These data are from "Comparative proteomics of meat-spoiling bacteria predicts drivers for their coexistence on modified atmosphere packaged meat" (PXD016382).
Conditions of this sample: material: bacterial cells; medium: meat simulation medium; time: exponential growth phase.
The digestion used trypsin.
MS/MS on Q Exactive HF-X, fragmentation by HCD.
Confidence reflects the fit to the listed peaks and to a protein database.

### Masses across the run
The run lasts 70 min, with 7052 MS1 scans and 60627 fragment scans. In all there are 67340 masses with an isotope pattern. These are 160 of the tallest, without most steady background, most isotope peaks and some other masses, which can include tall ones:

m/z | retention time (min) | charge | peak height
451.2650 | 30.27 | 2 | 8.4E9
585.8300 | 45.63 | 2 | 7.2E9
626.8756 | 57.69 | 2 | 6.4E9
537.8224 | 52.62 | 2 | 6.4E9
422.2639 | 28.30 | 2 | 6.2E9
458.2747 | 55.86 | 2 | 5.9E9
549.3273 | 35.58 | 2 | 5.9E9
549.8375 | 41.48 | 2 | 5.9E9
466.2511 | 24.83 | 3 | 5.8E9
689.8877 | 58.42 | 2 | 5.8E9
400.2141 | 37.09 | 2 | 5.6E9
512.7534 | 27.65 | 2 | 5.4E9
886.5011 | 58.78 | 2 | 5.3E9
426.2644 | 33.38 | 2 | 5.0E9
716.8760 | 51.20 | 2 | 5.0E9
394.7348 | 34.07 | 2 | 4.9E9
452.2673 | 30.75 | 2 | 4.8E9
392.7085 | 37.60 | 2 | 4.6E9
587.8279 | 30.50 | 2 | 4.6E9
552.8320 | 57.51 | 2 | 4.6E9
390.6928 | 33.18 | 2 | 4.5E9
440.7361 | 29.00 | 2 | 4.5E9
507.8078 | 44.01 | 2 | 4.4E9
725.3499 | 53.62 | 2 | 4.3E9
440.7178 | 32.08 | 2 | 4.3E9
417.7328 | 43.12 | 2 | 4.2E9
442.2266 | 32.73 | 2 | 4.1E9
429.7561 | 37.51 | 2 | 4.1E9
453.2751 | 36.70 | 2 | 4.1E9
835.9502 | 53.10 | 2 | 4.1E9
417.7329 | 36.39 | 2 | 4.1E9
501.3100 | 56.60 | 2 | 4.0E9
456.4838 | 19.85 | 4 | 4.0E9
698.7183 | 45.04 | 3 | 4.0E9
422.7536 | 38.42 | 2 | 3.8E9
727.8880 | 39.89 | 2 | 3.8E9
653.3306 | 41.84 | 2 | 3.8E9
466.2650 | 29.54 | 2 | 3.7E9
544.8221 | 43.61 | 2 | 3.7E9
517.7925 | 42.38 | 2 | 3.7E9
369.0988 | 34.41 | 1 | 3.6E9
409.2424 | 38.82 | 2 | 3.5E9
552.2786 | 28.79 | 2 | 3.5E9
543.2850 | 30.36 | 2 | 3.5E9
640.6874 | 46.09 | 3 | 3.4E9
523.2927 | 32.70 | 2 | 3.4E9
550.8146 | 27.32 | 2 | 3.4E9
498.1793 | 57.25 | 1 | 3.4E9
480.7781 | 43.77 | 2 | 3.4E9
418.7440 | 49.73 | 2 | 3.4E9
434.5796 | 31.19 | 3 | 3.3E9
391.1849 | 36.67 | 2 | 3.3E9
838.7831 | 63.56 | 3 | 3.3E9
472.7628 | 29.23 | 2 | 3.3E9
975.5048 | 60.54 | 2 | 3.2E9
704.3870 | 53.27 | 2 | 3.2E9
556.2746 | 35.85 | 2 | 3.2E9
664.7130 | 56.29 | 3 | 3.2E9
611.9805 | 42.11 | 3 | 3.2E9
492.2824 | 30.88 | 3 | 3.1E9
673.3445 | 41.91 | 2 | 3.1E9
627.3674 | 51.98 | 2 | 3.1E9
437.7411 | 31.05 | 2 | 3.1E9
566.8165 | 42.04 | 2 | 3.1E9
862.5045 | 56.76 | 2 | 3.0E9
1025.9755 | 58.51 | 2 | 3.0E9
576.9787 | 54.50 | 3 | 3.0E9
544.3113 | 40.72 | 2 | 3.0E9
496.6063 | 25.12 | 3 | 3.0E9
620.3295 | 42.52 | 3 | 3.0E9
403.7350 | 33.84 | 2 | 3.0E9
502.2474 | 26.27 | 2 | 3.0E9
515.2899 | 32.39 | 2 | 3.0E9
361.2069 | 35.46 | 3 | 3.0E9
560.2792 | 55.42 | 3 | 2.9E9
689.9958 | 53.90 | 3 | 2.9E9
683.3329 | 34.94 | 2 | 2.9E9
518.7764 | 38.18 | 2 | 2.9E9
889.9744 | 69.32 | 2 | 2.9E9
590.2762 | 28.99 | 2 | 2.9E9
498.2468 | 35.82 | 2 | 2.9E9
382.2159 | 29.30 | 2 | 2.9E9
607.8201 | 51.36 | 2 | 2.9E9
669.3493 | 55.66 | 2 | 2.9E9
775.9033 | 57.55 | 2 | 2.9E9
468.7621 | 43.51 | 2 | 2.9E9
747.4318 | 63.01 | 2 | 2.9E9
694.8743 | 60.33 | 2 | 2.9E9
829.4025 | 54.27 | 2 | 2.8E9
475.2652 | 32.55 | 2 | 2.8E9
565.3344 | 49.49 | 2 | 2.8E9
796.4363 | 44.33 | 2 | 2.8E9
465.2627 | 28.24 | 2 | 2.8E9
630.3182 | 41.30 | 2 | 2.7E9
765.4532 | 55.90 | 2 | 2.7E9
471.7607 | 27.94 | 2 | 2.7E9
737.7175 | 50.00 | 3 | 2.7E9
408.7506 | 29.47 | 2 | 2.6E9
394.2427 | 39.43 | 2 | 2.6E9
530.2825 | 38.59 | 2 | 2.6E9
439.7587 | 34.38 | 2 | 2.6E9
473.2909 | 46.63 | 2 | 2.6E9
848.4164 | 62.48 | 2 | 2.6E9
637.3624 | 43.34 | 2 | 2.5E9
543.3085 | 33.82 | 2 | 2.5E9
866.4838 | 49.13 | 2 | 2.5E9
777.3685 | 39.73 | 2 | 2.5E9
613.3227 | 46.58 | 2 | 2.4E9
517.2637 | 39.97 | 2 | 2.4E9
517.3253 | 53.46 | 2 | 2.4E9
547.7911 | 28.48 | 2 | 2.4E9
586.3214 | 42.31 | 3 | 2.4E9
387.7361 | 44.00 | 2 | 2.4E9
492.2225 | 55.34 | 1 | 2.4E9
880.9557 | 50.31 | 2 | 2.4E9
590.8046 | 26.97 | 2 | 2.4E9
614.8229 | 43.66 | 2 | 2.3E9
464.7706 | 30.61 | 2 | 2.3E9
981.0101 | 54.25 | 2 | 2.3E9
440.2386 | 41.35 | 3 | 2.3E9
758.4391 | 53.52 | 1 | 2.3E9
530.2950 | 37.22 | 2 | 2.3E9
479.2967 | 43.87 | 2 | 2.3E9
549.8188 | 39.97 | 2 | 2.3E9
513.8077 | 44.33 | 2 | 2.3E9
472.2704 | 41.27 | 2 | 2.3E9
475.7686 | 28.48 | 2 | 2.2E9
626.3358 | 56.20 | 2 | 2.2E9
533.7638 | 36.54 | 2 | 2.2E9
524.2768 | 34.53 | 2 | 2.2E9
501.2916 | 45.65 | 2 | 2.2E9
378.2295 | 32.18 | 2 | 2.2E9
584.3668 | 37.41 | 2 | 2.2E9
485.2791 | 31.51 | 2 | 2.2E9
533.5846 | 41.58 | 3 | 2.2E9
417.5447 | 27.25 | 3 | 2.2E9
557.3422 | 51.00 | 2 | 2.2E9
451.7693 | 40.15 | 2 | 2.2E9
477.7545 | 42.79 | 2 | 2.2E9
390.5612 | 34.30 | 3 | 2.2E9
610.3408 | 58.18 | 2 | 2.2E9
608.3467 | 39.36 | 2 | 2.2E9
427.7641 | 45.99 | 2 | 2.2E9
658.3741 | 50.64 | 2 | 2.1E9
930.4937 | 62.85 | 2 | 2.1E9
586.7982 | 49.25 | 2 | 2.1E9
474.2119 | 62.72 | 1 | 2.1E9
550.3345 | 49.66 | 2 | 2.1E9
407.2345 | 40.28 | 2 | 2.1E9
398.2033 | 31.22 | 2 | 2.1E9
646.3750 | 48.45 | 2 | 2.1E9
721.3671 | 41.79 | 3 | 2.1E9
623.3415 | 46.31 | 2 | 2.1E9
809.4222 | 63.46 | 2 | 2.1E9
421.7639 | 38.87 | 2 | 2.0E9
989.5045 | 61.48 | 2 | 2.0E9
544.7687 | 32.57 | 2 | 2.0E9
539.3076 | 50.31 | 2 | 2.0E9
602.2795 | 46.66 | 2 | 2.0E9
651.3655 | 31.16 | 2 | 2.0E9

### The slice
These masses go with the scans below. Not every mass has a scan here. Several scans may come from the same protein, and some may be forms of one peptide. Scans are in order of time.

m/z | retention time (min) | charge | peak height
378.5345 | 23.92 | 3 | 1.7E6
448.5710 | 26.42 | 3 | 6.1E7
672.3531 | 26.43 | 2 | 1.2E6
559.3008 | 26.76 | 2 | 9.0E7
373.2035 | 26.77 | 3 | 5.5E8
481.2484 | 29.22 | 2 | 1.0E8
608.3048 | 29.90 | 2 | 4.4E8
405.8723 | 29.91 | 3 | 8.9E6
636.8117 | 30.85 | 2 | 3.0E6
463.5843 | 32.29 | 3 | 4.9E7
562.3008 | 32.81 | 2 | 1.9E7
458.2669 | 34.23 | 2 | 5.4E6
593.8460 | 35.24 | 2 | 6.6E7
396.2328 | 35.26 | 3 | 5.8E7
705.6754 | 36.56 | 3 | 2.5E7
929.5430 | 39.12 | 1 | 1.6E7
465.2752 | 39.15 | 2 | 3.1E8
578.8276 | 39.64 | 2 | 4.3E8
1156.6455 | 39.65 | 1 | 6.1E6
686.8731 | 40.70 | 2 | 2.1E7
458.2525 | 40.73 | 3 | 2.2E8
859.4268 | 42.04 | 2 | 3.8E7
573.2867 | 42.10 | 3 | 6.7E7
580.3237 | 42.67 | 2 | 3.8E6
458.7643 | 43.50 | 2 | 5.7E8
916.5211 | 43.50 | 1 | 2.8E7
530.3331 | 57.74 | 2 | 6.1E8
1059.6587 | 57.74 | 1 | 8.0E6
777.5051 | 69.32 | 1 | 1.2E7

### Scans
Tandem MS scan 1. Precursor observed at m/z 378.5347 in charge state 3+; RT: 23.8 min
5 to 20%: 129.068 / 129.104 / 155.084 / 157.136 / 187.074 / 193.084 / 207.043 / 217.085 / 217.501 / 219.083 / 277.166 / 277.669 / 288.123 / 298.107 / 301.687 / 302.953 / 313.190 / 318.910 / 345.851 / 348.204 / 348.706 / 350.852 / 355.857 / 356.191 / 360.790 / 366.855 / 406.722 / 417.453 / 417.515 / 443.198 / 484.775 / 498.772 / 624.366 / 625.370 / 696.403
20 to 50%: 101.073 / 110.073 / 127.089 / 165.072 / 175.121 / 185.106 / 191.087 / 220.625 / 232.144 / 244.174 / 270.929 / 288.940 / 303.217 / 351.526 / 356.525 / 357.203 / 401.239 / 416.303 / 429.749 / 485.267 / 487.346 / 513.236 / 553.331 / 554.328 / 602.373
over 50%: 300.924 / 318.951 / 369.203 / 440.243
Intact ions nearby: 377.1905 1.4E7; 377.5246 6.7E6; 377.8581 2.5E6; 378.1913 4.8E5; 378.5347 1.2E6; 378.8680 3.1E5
Best match: M[+15.9949]QGAQDALKR (0.99)
Fragment ions: [(175.12, "y1"), (303.22, "y2"), (416.30, "y3"), (487.35, "y4"), (244.17, "y4^2"), (602.37, "y5"), (301.69, "y5^2"), (401.24, "y7^2"), (429.75, "y8^2"), (357.20, "y6-NH3^2"), (484.78, "y9-H2O^2"), (485.27, "y9-NH3^2"), (101.07, "Imm-Q")]
Probably co-isolated: M[+15.9949]ATDAAIAHGR, 3+, precursor 377.19. Ions: b2 219.08, y2 232.14, y3 369.20, y4 440.24, y5 553.33, y6 624.37

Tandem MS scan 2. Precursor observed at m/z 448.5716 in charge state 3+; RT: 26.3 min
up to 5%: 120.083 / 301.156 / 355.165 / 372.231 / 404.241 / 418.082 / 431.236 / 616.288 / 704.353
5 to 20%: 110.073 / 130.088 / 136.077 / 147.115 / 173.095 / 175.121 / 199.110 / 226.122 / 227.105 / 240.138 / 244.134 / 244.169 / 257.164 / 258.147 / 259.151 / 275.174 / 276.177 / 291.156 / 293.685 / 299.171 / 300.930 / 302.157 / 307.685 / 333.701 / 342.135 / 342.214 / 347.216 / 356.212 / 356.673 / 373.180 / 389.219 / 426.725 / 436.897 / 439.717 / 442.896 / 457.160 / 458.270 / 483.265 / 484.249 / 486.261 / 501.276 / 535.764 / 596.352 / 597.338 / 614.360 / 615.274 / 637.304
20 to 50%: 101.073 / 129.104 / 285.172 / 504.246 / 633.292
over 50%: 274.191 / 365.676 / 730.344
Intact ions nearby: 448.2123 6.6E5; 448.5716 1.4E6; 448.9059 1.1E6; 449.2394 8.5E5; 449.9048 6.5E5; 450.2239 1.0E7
Best match: KDKELPEDDVR (0.99)
Fragment ions: [(175.12, "y1"), (274.19, "y2"), (389.22, "y3"), (504.25, "y4"), (633.29, "y5"), (730.34, "y6"), (365.68, "y6^2"), (244.13, "b2"), (372.23, "b3"), (501.28, "b4"), (614.36, "b5"), (307.69, "b5^2"), (356.21, "b6^2"), (535.76, "b9^2"), (257.16, "y2-NH3"), (615.27, "y5-H2O"), (356.67, "y6-H2O^2"), (226.12, "b2-H2O"), (227.11, "b2-NH3"), (483.27, "b4-H2O"), (484.25, "b4-NH3"), (596.35, "b5-H2O"), (597.34, "b5-NH3"), (299.17, "b5-NH3^2"), (442.90, "p-NH3^3"), (240.14, "internal-KE-H2O"), (258.15, "internal-KE"), (342.14, "internal-PED"), (355.17, "internal-DKE-H2O"), (373.18, "internal-DKE"), (457.16, "internal-PEDD"), (486.26, "internal-DKEL")]

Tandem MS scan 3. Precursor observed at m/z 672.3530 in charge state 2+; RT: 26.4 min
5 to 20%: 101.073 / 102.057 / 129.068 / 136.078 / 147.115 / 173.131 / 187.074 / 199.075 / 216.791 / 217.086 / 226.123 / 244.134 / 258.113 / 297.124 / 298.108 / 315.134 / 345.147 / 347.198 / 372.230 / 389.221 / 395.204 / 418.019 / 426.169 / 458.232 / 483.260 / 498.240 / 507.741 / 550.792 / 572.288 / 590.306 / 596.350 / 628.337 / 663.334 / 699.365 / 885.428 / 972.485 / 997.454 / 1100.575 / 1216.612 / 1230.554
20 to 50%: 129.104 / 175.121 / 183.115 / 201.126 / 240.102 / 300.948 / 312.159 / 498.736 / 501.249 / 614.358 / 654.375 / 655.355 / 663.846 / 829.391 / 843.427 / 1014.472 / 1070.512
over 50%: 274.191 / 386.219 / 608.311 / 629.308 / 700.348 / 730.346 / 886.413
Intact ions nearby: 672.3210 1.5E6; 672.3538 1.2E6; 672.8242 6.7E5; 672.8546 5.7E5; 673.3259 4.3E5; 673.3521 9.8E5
Same neutral mass as scan 2, in a different charge state and at about the same time. Shared peaks include that scan's b2, b3, b5, y1, y2, y3 and y6.
Best match: KDKELPEDDVR (0.99)
Fragment ions: [(175.12, "y1"), (274.19, "y2"), (389.22, "y3"), (730.35, "y6"), (843.43, "y7"), (972.49, "y8"), (1100.58, "y9"), (550.79, "y9^2"), (608.31, "y10^2"), (244.13, "b2"), (372.23, "b3"), (614.36, "b5"), (1070.51, "b9"), (226.12, "b2-H2O"), (483.26, "b4-H2O"), (596.35, "b5-H2O"), (347.20, "b6-H2O^2"), (663.85, "p-NH3^2"), (102.06, "Imm-E")]
Probably co-isolated: LSEQGEAGANGGPR, 2+, precursor 671.83. Ions: b2 201.13, y4 386.22, b4 458.23, y8 699.37, y10 885.43

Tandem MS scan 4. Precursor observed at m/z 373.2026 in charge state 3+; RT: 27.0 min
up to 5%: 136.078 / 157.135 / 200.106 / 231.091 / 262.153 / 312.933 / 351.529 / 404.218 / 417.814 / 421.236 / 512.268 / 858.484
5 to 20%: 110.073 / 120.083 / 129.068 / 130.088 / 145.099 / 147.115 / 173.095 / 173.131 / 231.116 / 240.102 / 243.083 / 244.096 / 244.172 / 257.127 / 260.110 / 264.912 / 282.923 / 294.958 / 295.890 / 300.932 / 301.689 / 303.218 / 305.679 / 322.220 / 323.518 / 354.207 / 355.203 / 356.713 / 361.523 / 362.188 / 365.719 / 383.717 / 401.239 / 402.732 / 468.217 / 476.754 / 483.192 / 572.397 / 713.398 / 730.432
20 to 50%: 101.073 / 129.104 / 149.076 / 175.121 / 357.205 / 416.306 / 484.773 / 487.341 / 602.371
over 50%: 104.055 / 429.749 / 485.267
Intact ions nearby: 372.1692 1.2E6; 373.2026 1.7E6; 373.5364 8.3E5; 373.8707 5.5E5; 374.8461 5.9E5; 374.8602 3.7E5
Relative to scan 1, this peptide measures about 16.00 Da lighter. Recurring here: that scan's y2, y3, y4, y4^2, y5, y5^2, y7^2 and y8^2.
Best match: MQGAQDALKR (0.99)
Fragment ions: [(175.12, "y1"), (303.22, "y2"), (416.31, "y3"), (487.34, "y4"), (244.17, "y4^2"), (602.37, "y5"), (301.69, "y5^2"), (730.43, "y6"), (365.72, "y6^2"), (401.24, "y7^2"), (858.48, "y8"), (429.75, "y8^2"), (260.11, "b2"), (713.40, "y6-NH3"), (356.71, "y6-H2O^2"), (357.21, "y6-NH3^2"), (421.24, "y8-NH3^2"), (484.77, "y9-H2O^2"), (485.27, "y9-NH3^2"), (243.08, "b2-NH3"), (129.07, "internal-GA"), (200.11, "internal-AQ"), (244.10, "internal-QD"), (257.13, "internal-QGA"), (101.07, "Imm-Q"), (104.06, "Imm-M")]

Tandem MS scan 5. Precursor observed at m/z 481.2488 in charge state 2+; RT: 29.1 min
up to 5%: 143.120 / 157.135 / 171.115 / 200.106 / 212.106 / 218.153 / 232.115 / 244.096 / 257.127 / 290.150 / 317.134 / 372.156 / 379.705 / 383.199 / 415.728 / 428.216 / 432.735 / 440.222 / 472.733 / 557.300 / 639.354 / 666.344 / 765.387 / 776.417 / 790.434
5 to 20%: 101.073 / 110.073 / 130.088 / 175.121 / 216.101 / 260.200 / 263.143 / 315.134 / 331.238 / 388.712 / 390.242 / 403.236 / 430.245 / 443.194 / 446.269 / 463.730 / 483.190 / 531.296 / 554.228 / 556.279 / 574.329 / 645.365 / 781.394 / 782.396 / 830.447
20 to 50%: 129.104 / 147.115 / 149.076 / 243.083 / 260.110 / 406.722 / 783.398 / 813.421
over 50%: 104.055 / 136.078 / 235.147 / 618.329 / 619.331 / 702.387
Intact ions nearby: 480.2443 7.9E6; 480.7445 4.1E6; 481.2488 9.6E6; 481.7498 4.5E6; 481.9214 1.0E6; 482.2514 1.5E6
Compared with scan 4, the neutral mass is about 156.10 Da lighter. Recurring here: that scan's b2. Moved by the same mass: scan 4's y2 to 147.12 (y1 here), y3 to 260.20 (y2 here), y4 to 331.24 (y3 here), y5 to 446.27 (y4 here), y6 to 574.33 (y5 here).
Best match: MQGAQDALK (0.99)
Fragment ions: [(147.12, "y1"), (260.20, "y2"), (331.24, "y3"), (446.27, "y4"), (574.33, "y5"), (645.37, "y6"), (702.39, "y7"), (830.45, "y8"), (415.73, "y8^2"), (260.11, "b2"), (317.13, "b3"), (129.10, "y1-H2O"), (130.09, "y1-NH3"), (557.30, "y5-NH3"), (813.42, "y8-NH3"), (406.72, "y8-H2O^2"), (243.08, "b2-NH3"), (232.12, "a2"), (472.73, "p-NH3^2"), (200.11, "internal-AQ"), (216.10, "internal-QD-CO"), (244.10, "internal-QD"), (257.13, "internal-QGA"), (315.13, "internal-AQD"), (372.16, "internal-GAQD"), (101.07, "Imm-Q"), (104.06, "Imm-M")]

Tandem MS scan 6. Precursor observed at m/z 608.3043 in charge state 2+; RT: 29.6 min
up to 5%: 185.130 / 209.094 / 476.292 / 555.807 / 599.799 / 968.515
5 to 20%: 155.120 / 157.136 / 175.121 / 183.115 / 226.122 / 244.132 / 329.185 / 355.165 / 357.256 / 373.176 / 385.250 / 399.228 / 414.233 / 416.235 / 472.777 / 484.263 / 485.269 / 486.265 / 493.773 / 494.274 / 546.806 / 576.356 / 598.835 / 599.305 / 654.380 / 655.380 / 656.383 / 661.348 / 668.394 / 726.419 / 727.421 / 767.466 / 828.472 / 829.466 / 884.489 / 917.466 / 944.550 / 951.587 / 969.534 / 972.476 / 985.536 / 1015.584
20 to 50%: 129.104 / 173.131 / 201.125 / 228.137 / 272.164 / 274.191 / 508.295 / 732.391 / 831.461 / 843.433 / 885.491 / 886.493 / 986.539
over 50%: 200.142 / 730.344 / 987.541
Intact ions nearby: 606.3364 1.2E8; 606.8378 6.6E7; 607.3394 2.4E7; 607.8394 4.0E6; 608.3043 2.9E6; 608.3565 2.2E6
Relative to scan 3, this peptide measures about 128.10 Da lighter. Shared peaks include that scan's y1, y2, y6, y7 and y8. Moved by the same mass: scan 3's b3 to 244.13 (b2 here), b5 to 486.27 (b4 here).
Best match: DKELPEDDVR (0.99)
Fragment ions: [(175.12, "y1"), (274.19, "y2"), (730.34, "y6"), (843.43, "y7"), (972.48, "y8"), (244.13, "b2"), (373.18, "b3"), (486.27, "b4"), (226.12, "b2-H2O"), (355.17, "b3-H2O")]
Probably co-isolated: TVAIVANM[+15.9949]KPR, 2+, precursor 608.36. Ions: b2 201.13, b3 272.16, b4 385.25, y6 732.39, y7 831.46, y8 944.55, y9 1015.58

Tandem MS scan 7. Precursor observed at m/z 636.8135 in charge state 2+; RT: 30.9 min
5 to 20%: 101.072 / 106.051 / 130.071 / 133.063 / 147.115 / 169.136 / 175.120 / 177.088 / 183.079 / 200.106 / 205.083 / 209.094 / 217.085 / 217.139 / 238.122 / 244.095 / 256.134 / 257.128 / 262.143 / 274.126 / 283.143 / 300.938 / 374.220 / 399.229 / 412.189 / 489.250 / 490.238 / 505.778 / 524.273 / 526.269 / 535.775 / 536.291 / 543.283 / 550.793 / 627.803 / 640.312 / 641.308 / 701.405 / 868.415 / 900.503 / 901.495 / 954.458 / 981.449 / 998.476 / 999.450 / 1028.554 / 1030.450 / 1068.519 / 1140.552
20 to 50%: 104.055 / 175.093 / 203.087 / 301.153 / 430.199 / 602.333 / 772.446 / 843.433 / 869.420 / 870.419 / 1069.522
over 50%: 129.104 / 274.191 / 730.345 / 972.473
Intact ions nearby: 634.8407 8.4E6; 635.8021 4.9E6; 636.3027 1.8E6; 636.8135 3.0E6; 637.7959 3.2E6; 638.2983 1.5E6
Relative to scan 6, the neutral mass is about 57.02 Da heavier. Recurring here: scan 6's y1, y2, y6, y7 and y8. Shifted by that mass: scan 6's b2 to 301.15, b3 to 430.20, b4 to 543.28.
Best match: [+57.0215]-DKELPEDDVR (0.50) / D[+57.0215]KELPEDDVR (0.25) / DK[+57.0215]ELPEDDVR (0.10)
The site of the modification is ambiguous.
Fragment ions for the leading candidate: [(175.12, "y1"), (274.19, "y2"), (730.35, "y6"), (843.43, "y7"), (972.47, "y8"), (550.79, "y9^2"), (301.15, "b2"), (430.20, "b3"), (543.28, "b4"), (999.45, "b8"), (954.46, "y8-H2O"), (283.14, "b2-H2O"), (412.19, "b3-H2O"), (627.80, "p-H2O^2")]

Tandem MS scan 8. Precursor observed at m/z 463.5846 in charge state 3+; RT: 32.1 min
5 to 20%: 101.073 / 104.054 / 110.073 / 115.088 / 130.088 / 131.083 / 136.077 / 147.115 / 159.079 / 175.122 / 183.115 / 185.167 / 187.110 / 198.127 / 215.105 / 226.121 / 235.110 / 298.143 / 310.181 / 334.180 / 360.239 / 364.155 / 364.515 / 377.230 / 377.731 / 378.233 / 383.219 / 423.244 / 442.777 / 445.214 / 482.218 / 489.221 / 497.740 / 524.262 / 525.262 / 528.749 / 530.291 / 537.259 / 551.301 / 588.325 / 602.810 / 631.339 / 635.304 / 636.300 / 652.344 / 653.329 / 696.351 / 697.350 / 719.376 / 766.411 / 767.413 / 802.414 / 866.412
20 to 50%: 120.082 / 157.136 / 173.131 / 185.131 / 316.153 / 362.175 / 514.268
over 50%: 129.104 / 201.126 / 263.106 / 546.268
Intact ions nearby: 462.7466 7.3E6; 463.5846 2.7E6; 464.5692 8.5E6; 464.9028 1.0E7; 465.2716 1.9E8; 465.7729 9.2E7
Best match: LAIPQM[+15.9949]TEEGRK (0.99)
Fragment ions: [(147.12, "y1"), (360.24, "y3"), (719.38, "y6"), (866.41, "y7"), (497.74, "y8^2"), (546.27, "y9^2"), (364.52, "y9^3"), (602.81, "y10^2"), (185.13, "b2"), (129.10, "y1-H2O"), (130.09, "y1-NH3"), (802.41, "y7-CH4SO"), (514.27, "y9-CH4SO^2"), (537.26, "y9-H2O^2"), (157.14, "a2"), (101.07, "Imm-Q"), (104.05, "Imm-M")]

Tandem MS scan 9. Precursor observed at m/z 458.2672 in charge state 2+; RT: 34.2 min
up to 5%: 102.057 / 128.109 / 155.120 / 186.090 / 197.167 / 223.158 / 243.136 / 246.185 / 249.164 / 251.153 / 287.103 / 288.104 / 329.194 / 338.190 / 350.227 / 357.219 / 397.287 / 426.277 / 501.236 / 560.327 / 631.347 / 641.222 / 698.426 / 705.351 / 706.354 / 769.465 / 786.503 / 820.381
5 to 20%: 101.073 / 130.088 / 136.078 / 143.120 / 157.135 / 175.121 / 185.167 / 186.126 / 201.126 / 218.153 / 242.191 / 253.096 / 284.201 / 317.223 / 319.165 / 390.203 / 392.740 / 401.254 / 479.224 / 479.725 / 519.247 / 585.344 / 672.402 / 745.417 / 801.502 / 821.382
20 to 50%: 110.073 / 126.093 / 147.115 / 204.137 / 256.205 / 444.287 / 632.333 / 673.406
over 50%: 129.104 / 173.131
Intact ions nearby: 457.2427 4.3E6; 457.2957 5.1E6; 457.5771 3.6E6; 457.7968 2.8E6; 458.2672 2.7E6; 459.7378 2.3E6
Best match: VALIEENK (0.98)
Fragment ions: [(147.12, "y1"), (390.20, "y3"), (519.25, "y4"), (632.33, "y5"), (745.42, "y6"), (284.20, "b3"), (397.29, "b4"), (129.10, "y1-H2O"), (130.09, "y1-NH3"), (501.24, "y4-H2O"), (143.12, "a2"), (256.21, "a3"), (102.06, "Imm-E")]

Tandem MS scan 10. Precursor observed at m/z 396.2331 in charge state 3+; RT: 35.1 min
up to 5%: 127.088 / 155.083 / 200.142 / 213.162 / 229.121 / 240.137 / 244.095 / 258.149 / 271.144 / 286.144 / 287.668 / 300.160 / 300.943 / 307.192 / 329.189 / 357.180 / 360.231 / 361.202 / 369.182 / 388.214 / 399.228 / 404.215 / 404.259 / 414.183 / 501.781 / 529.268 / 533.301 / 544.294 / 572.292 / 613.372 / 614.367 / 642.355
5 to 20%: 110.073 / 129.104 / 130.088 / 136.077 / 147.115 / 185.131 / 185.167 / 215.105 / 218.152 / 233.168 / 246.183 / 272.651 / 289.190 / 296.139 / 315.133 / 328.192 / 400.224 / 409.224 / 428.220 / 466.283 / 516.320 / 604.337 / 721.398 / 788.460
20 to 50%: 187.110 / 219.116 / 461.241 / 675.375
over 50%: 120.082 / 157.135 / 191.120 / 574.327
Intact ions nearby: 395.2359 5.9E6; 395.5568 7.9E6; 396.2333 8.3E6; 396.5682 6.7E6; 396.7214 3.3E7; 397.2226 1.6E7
Best match: AIDVIAAEKEK (0.99)
Fragment ions: [(147.12, "y1"), (404.26, "y3"), (533.30, "y4"), (604.34, "y5"), (675.38, "y6"), (788.46, "y7"), (501.78, "y9^2"), (185.13, "b2"), (300.16, "b3"), (399.23, "b4"), (129.10, "y1-H2O"), (130.09, "y1-NH3"), (258.15, "y2-H2O"), (329.19, "y6-H2O^2"), (157.14, "a2"), (328.19, "internal-IDV"), (400.22, "internal-AAEK")]
Probably co-isolated: GTHIYPGVNVK, 3+, precursor 395.56. Ions: y2 246.18, b3 296.14, y3 360.23, b4 409.22, y5 516.32, b5 572.29, y6 613.37

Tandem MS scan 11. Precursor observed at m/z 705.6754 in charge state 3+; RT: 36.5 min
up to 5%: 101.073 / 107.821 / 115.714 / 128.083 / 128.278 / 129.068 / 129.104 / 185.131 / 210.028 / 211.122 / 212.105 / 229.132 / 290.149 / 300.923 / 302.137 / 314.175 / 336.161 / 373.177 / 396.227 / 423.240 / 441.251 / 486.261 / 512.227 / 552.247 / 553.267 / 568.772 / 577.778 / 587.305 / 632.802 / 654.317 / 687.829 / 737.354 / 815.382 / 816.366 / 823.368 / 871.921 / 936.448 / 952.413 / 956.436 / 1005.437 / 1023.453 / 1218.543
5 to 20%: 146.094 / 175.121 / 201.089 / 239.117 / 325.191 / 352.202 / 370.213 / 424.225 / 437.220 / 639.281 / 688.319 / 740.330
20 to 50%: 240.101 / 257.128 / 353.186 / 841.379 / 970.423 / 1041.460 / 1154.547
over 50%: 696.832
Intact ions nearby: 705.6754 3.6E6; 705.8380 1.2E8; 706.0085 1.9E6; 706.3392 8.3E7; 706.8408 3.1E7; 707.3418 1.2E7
Best match: DKELPEDDVRNAEDDVQK (0.85)
Fragment ions: [(587.31, "y10^2"), (815.38, "y14^2"), (871.92, "y15^2"), (936.45, "y16^2"), (373.18, "b3"), (486.26, "b4"), (129.10, "y1-H2O"), (101.07, "Imm-Q")]
Probably co-isolated: QQIAETTSDFDR, 2+, precursor 705.84. Ions: y1 175.12, b2 257.13, y2 290.15, b3 370.21, y3 437.22, b4 441.25, y4 552.25, y5 639.28, y6 740.33, y7 841.38, y8 970.42, y9 1041.46, y10 1154.55

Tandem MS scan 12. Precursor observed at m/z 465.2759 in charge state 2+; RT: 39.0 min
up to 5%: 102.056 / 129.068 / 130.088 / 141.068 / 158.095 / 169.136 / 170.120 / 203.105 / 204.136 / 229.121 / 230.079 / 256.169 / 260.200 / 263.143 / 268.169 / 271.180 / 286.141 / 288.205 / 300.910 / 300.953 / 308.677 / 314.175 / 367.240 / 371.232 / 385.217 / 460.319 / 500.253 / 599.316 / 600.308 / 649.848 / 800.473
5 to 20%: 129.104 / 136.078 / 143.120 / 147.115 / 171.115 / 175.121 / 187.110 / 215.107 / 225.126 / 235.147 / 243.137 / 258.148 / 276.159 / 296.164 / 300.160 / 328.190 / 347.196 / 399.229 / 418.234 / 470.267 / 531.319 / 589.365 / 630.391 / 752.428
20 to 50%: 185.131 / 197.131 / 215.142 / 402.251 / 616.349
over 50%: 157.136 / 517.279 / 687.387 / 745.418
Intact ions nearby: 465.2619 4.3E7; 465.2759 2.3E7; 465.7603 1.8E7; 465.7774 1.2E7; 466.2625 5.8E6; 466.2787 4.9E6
Against scan 10, the neutral mass is about 257.14 Da lighter. Shared peaks include that scan's b2, b3, b4 and y1. Shifted by that mass: scan 10's y4 to 276.16 (y2 here), y5 to 347.20 (y3 here), y6 to 418.23 (y4 here), y7 to 531.32 (y5 here).
Best match: AIDVIAAEK (0.99)
Fragment ions: [(147.12, "y1"), (276.16, "y2"), (347.20, "y3"), (418.23, "y4"), (531.32, "y5"), (630.39, "y6"), (745.42, "y7"), (185.13, "b2"), (300.16, "b3"), (399.23, "b4"), (129.10, "y1-H2O"), (130.09, "y1-NH3"), (258.15, "y2-H2O"), (157.14, "a2"), (371.23, "a4"), (256.17, "internal-IAA"), (328.19, "internal-IDV"), (102.06, "Imm-E")]
Probably co-isolated: ELAVDNIR, 2+, precursor 465.26. Ions: y1 175.12, b2 243.14, y2 288.21, b3 314.18, y3 402.25, y4 517.28, y5 616.35, y6 687.39, y7 800.47

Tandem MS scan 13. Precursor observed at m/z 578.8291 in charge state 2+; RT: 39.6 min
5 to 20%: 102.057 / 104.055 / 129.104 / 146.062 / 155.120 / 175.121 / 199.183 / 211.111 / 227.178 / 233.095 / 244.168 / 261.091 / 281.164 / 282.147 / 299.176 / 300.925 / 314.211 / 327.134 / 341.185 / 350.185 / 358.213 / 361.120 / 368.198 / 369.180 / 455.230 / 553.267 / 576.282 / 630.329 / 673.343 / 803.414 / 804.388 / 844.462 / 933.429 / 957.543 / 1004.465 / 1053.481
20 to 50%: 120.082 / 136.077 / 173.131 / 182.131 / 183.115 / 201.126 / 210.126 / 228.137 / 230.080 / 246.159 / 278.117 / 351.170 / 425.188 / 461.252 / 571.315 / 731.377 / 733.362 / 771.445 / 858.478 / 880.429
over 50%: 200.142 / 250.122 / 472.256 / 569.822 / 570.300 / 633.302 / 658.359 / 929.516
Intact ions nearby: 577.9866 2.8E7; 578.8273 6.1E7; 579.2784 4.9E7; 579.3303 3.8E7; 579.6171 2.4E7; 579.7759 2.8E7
Best match: QVASISVPEAR (0.99)
Fragment ions: [(175.12, "y1"), (246.16, "y2"), (472.26, "y4"), (658.36, "y6"), (771.45, "y7"), (858.48, "y8"), (929.52, "y9"), (228.14, "b2"), (299.18, "b3"), (455.23, "y4-NH3"), (210.13, "b2-H2O"), (211.11, "b2-NH3"), (281.16, "b3-H2O"), (282.15, "b3-NH3"), (368.20, "b4-H2O"), (369.18, "b4-NH3"), (200.14, "a2"), (569.82, "p-H2O^2"), (173.13, "internal-SI-CO"), (183.12, "internal-SI-H2O"), (201.13, "internal-SI"), (102.06, "Imm-E")]

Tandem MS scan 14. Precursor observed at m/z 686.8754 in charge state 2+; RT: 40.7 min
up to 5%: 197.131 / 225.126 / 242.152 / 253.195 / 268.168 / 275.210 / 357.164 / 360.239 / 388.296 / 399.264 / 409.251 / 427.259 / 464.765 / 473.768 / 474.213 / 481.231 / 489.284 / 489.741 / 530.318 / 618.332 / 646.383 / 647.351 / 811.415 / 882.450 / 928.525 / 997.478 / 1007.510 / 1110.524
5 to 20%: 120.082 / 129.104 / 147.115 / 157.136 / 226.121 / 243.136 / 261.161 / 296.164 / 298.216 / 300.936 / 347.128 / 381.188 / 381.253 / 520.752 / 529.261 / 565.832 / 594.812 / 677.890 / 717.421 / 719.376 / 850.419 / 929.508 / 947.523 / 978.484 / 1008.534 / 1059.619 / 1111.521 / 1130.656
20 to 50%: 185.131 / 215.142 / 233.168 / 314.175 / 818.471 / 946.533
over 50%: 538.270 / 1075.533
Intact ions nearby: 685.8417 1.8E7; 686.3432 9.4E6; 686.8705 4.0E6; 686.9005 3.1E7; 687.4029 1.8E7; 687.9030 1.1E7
Relative to scan 8, the neutral mass is about 16.00 Da lighter. Shared peaks include that scan's b2, y1, y3 and y6. Moved by the same mass, divided by the ion's charge: that scan's y7 to 850.42, y8^2 to 489.74, y9^2 to 538.27, y10^2 to 594.81.
Best match: LAIPQMTEEGRK (0.99)
Fragment ions: [(147.12, "y1"), (360.24, "y3"), (489.28, "y4"), (618.33, "y5"), (719.38, "y6"), (850.42, "y7"), (978.48, "y8"), (489.74, "y8^2"), (1075.53, "y9"), (538.27, "y9^2"), (594.81, "y10^2"), (185.13, "b2"), (298.22, "b3"), (129.10, "y1-H2O"), (481.23, "y8-NH3^2"), (529.26, "y9-H2O^2"), (157.14, "a2"), (226.12, "internal-PQ"), (357.16, "internal-PQM")]
Probably co-isolated: ELAIQTAEELKK, 2+, precursor 686.90. Ions: b2 243.14, y2 275.21, b3 314.18, y3 388.30, b4 427.26, y5 646.38, y6 717.42, y7 818.47, y8 946.53, y9 1059.62, y10 1130.66

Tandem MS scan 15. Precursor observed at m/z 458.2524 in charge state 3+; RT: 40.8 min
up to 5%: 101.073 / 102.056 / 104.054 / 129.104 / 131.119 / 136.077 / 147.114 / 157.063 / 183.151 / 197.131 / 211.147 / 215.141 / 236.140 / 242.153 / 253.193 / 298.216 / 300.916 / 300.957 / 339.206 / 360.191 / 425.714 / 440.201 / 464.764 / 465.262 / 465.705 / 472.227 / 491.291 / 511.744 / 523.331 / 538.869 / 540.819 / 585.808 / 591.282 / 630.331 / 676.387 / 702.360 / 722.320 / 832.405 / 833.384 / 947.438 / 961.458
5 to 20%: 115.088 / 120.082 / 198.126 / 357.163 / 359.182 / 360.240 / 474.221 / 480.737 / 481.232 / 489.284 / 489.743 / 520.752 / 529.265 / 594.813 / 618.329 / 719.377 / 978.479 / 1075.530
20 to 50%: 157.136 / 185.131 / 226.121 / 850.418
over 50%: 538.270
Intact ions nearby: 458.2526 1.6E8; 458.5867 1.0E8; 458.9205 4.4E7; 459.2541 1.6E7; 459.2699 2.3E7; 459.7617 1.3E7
The same neutral mass as scan 14, in a different charge state and at about the same time. Shared peaks include scan 14's y5, y6, y7, y8, y8^2, y9, y9^2 and y10^2.
Best match: LAIPQMTEEGRK (0.99)
Fragment ions: [(147.11, "y1"), (360.24, "y3"), (489.28, "y4"), (618.33, "y5"), (719.38, "y6"), (360.19, "y6^2"), (850.42, "y7"), (425.71, "y7^2"), (978.48, "y8"), (489.74, "y8^2"), (1075.53, "y9"), (538.27, "y9^2"), (359.18, "y9^3"), (594.81, "y10^2"), (630.33, "y11^2"), (185.13, "b2"), (298.22, "b3"), (523.33, "b5"), (129.10, "y1-H2O"), (236.14, "y4-H2O^2"), (832.41, "y7-H2O"), (961.46, "y8-NH3"), (480.74, "y8-H2O^2"), (481.23, "y8-NH3^2"), (529.27, "y9-H2O^2"), (585.81, "y10-H2O^2"), (157.14, "a2"), (183.15, "internal-IP-CO"), (198.13, "internal-PQ-CO"), (211.15, "internal-IP"), (226.12, "internal-PQ"), (339.21, "internal-IPQ"), (357.16, "internal-PQM"), (101.07, "Imm-Q"), (102.06, "Imm-E"), (104.05, "Imm-M")]

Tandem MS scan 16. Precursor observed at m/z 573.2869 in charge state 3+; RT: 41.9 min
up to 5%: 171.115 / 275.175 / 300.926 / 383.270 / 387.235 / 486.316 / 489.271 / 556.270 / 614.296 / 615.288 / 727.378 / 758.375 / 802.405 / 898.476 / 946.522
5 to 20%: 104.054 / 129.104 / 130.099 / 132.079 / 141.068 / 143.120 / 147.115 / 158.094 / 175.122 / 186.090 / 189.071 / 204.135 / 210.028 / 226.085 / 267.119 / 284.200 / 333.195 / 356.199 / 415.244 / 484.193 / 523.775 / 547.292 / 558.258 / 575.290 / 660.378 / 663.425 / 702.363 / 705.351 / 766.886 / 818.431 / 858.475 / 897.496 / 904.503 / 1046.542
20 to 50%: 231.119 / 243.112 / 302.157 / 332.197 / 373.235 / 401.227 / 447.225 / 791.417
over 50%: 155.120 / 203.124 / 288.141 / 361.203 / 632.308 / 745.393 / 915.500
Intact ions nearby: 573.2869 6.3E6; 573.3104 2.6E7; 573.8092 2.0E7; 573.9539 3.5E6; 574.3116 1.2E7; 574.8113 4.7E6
Best match: NAEDDVQKLTDDNIK (0.90)
Fragment ions: [(147.12, "y1"), (489.27, "y4"), (705.35, "y6"), (818.43, "y7"), (946.52, "y8"), (702.36, "y12^2"), (766.89, "y13^2"), (802.41, "y14^2"), (186.09, "b2"), (615.29, "b11^2"), (129.10, "y1-H2O"), (758.38, "y13-NH3^2"), (158.09, "a2")]

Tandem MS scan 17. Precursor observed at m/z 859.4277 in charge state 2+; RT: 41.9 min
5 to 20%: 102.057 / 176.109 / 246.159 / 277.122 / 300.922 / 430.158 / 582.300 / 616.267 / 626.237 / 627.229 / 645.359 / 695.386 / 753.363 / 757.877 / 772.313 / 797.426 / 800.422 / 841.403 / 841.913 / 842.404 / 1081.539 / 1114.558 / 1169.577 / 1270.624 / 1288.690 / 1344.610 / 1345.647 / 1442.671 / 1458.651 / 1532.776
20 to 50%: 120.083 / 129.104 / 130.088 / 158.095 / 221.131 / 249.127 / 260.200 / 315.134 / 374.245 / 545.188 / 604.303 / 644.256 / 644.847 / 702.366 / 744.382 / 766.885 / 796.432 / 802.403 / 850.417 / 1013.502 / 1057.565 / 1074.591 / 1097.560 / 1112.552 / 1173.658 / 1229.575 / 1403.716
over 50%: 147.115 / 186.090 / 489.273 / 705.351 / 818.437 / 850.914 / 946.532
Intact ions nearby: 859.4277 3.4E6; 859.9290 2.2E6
Same neutral mass as scan 16, at another charge and at about the same time. The peaks in common include that scan's y1, y4, y6, y7, y8, y12^2, y13^2 and y14^2.
Best match: NAEDDVQKLTDDNIK (0.99)
Fragment ions: [(147.12, "y1"), (260.20, "y2"), (374.25, "y3"), (489.27, "y4"), (604.30, "y5"), (705.35, "y6"), (818.44, "y7"), (946.53, "y8"), (1074.59, "y9"), (1173.66, "y10"), (1288.69, "y11"), (644.85, "y11^2"), (1403.72, "y12"), (702.37, "y12^2"), (1532.78, "y13"), (766.89, "y13^2"), (802.40, "y14^2"), (186.09, "b2"), (315.13, "b3"), (430.16, "b4"), (545.19, "b5"), (644.26, "b6"), (772.31, "b7"), (1013.50, "b9"), (1114.56, "b10"), (1229.58, "b11"), (1344.61, "b12"), (1458.65, "b13"), (129.10, "y1-H2O"), (130.09, "y1-NH3"), (800.42, "y7-H2O"), (1057.57, "y9-NH3"), (757.88, "y13-H2O^2"), (627.23, "b6-NH3"), (158.10, "a2"), (616.27, "a6"), (850.42, "p-H2O^2"), (850.91, "p-NH3^2"), (102.06, "Imm-E")]

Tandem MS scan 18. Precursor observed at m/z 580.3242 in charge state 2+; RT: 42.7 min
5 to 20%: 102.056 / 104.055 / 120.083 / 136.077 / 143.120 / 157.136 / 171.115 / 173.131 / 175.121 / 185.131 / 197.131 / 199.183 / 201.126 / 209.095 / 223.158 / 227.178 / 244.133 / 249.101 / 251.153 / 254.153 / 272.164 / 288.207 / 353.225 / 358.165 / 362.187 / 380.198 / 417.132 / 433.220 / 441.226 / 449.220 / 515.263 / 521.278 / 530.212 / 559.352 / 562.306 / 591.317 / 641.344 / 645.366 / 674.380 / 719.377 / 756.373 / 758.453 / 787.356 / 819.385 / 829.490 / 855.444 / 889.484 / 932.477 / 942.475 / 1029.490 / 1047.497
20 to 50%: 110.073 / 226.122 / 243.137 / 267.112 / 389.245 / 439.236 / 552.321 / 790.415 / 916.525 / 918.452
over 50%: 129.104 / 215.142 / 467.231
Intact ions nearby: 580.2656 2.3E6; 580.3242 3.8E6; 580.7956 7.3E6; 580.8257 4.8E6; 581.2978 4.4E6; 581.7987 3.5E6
Best match: DKSALEEIVR (0.85)
Fragment ions: [(175.12, "y1"), (645.37, "y5"), (758.45, "y6"), (829.49, "y7"), (916.53, "y8"), (244.13, "b2"), (226.12, "b2-H2O"), (102.06, "Imm-E")]

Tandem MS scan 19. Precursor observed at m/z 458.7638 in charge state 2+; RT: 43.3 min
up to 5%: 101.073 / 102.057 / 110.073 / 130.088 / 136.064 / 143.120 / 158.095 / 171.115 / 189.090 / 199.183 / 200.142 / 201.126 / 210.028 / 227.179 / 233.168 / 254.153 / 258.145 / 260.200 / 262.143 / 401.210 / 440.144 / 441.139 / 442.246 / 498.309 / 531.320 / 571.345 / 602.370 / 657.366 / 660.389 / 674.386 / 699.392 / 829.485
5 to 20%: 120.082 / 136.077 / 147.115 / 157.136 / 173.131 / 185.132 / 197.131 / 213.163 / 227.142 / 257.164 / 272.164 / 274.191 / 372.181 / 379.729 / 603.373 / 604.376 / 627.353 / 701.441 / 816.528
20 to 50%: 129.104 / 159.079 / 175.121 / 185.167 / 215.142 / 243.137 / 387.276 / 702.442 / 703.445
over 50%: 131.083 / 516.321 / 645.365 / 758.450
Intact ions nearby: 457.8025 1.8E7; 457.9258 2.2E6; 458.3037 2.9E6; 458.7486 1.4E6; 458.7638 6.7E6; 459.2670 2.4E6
Relative to scan 18, the neutral mass is about 243.12 Da lighter. Shared peaks include scan 18's y1, y5, y6 and y7.
Best match: SALEEIVR (0.99)
Fragment ions: [(175.12, "y1"), (274.19, "y2"), (387.28, "y3"), (516.32, "y4"), (645.37, "y5"), (758.45, "y6"), (379.73, "y6^2"), (829.49, "y7"), (159.08, "b2"), (272.16, "b3"), (401.21, "b4"), (158.10, "y1-NH3"), (257.16, "y2-NH3"), (498.31, "y4-H2O"), (627.35, "y5-H2O"), (254.15, "b3-H2O"), (131.08, "a2"), (157.14, "internal-AL-CO"), (185.13, "internal-AL"), (185.17, "internal-IV-CO"), (213.16, "internal-IV"), (215.14, "internal-LE-CO"), (243.14, "internal-LE"), (372.18, "internal-LEE"), (102.06, "Imm-E")]

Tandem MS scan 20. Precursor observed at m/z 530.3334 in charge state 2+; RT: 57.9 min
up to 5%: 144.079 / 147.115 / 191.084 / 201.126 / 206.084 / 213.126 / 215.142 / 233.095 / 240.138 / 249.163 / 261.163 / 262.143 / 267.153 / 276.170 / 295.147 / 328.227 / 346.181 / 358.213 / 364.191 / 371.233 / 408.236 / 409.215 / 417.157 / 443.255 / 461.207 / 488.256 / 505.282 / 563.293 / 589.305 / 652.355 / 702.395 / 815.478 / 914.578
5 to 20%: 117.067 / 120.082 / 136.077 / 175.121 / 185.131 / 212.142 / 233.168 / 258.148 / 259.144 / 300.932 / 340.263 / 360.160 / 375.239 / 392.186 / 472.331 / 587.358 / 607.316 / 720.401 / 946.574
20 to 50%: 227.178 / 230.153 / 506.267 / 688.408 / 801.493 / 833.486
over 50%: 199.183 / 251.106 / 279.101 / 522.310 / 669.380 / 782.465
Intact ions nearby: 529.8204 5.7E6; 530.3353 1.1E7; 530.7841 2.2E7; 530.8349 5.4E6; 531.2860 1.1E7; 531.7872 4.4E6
Best match: ILLITPFDK (0.99)
Fragment ions: [(147.12, "y1"), (262.14, "y2"), (409.22, "y3"), (506.27, "y4"), (607.32, "y5"), (720.40, "y6"), (833.49, "y7"), (946.57, "y8"), (227.18, "b2"), (340.26, "b3"), (392.19, "y3-NH3"), (488.26, "y4-H2O"), (589.31, "y5-H2O"), (702.40, "y6-H2O"), (815.48, "y7-H2O"), (199.18, "a2"), (328.23, "internal-LIT"), (346.18, "internal-TPF"), (360.16, "internal-PFD"), (461.21, "internal-TPFD"), (120.08, "Imm-F")]
Probably co-isolated: DYLFFVTR, 2+, precursor 530.79. Ions: y1 175.12, y2 276.17, b2 279.10, y3 375.24, y4 522.31, y5 669.38, y6 782.47

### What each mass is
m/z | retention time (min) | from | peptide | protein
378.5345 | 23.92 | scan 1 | M[+15.9949]QGAQDALKR | frr
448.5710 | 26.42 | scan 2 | KDKELPEDDVR | frr
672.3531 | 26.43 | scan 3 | KDKELPEDDVR | frr
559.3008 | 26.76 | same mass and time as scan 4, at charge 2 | MQGAQDALKR | frr
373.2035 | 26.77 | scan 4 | MQGAQDALKR | frr
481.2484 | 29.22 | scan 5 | MQGAQDALK | frr
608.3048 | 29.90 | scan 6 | DKELPEDDVR | frr
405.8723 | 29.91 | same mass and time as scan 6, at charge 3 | DKELPEDDVR | frr
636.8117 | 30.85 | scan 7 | [+57.0215]-DKELPEDDVR (site uncertain) | frr
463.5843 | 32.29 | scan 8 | LAIPQM[+15.9949]TEEGRK | frr
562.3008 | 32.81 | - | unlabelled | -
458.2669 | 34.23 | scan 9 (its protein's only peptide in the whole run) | VALIEENK | NAD(P)/FAD-dependent oxidoreductase (A0ABS7V470) (rests on one peptide)
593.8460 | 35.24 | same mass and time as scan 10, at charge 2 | AIDVIAAEKEK | frr
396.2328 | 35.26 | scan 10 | AIDVIAAEKEK | frr
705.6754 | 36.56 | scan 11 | DKELPEDDVRNAEDDVQK | frr
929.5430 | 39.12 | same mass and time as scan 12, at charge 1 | AIDVIAAEK | frr
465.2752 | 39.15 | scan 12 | AIDVIAAEK | frr
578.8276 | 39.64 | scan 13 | QVASISVPEAR | frr
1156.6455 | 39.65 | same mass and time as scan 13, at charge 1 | QVASISVPEAR | frr
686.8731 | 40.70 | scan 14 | LAIPQMTEEGRK | frr
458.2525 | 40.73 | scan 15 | LAIPQMTEEGRK | frr
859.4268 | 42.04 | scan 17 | NAEDDVQKLTDDNIK | frr
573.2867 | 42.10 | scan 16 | NAEDDVQKLTDDNIK | frr
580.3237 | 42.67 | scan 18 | DKSALEEIVR | frr
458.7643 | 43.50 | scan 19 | SALEEIVR | frr
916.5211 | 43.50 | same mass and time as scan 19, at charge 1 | SALEEIVR | frr
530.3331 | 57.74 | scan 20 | ILLITPFDK | frr
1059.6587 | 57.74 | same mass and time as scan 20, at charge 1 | ILLITPFDK | frr
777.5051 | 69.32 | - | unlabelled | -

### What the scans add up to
- Scans 1, 2, 3, 4, 5, 6, 7, 8, 10, 11, 12, 13, 14, 15, 16, 17, 18, 19 and 20: 13 peptides of Ribosome-recycling factor (frr, A0A9Q3XV04). These scans cover residues 12-21, 52-79, 99-110 and 140-176 of its 181 residues.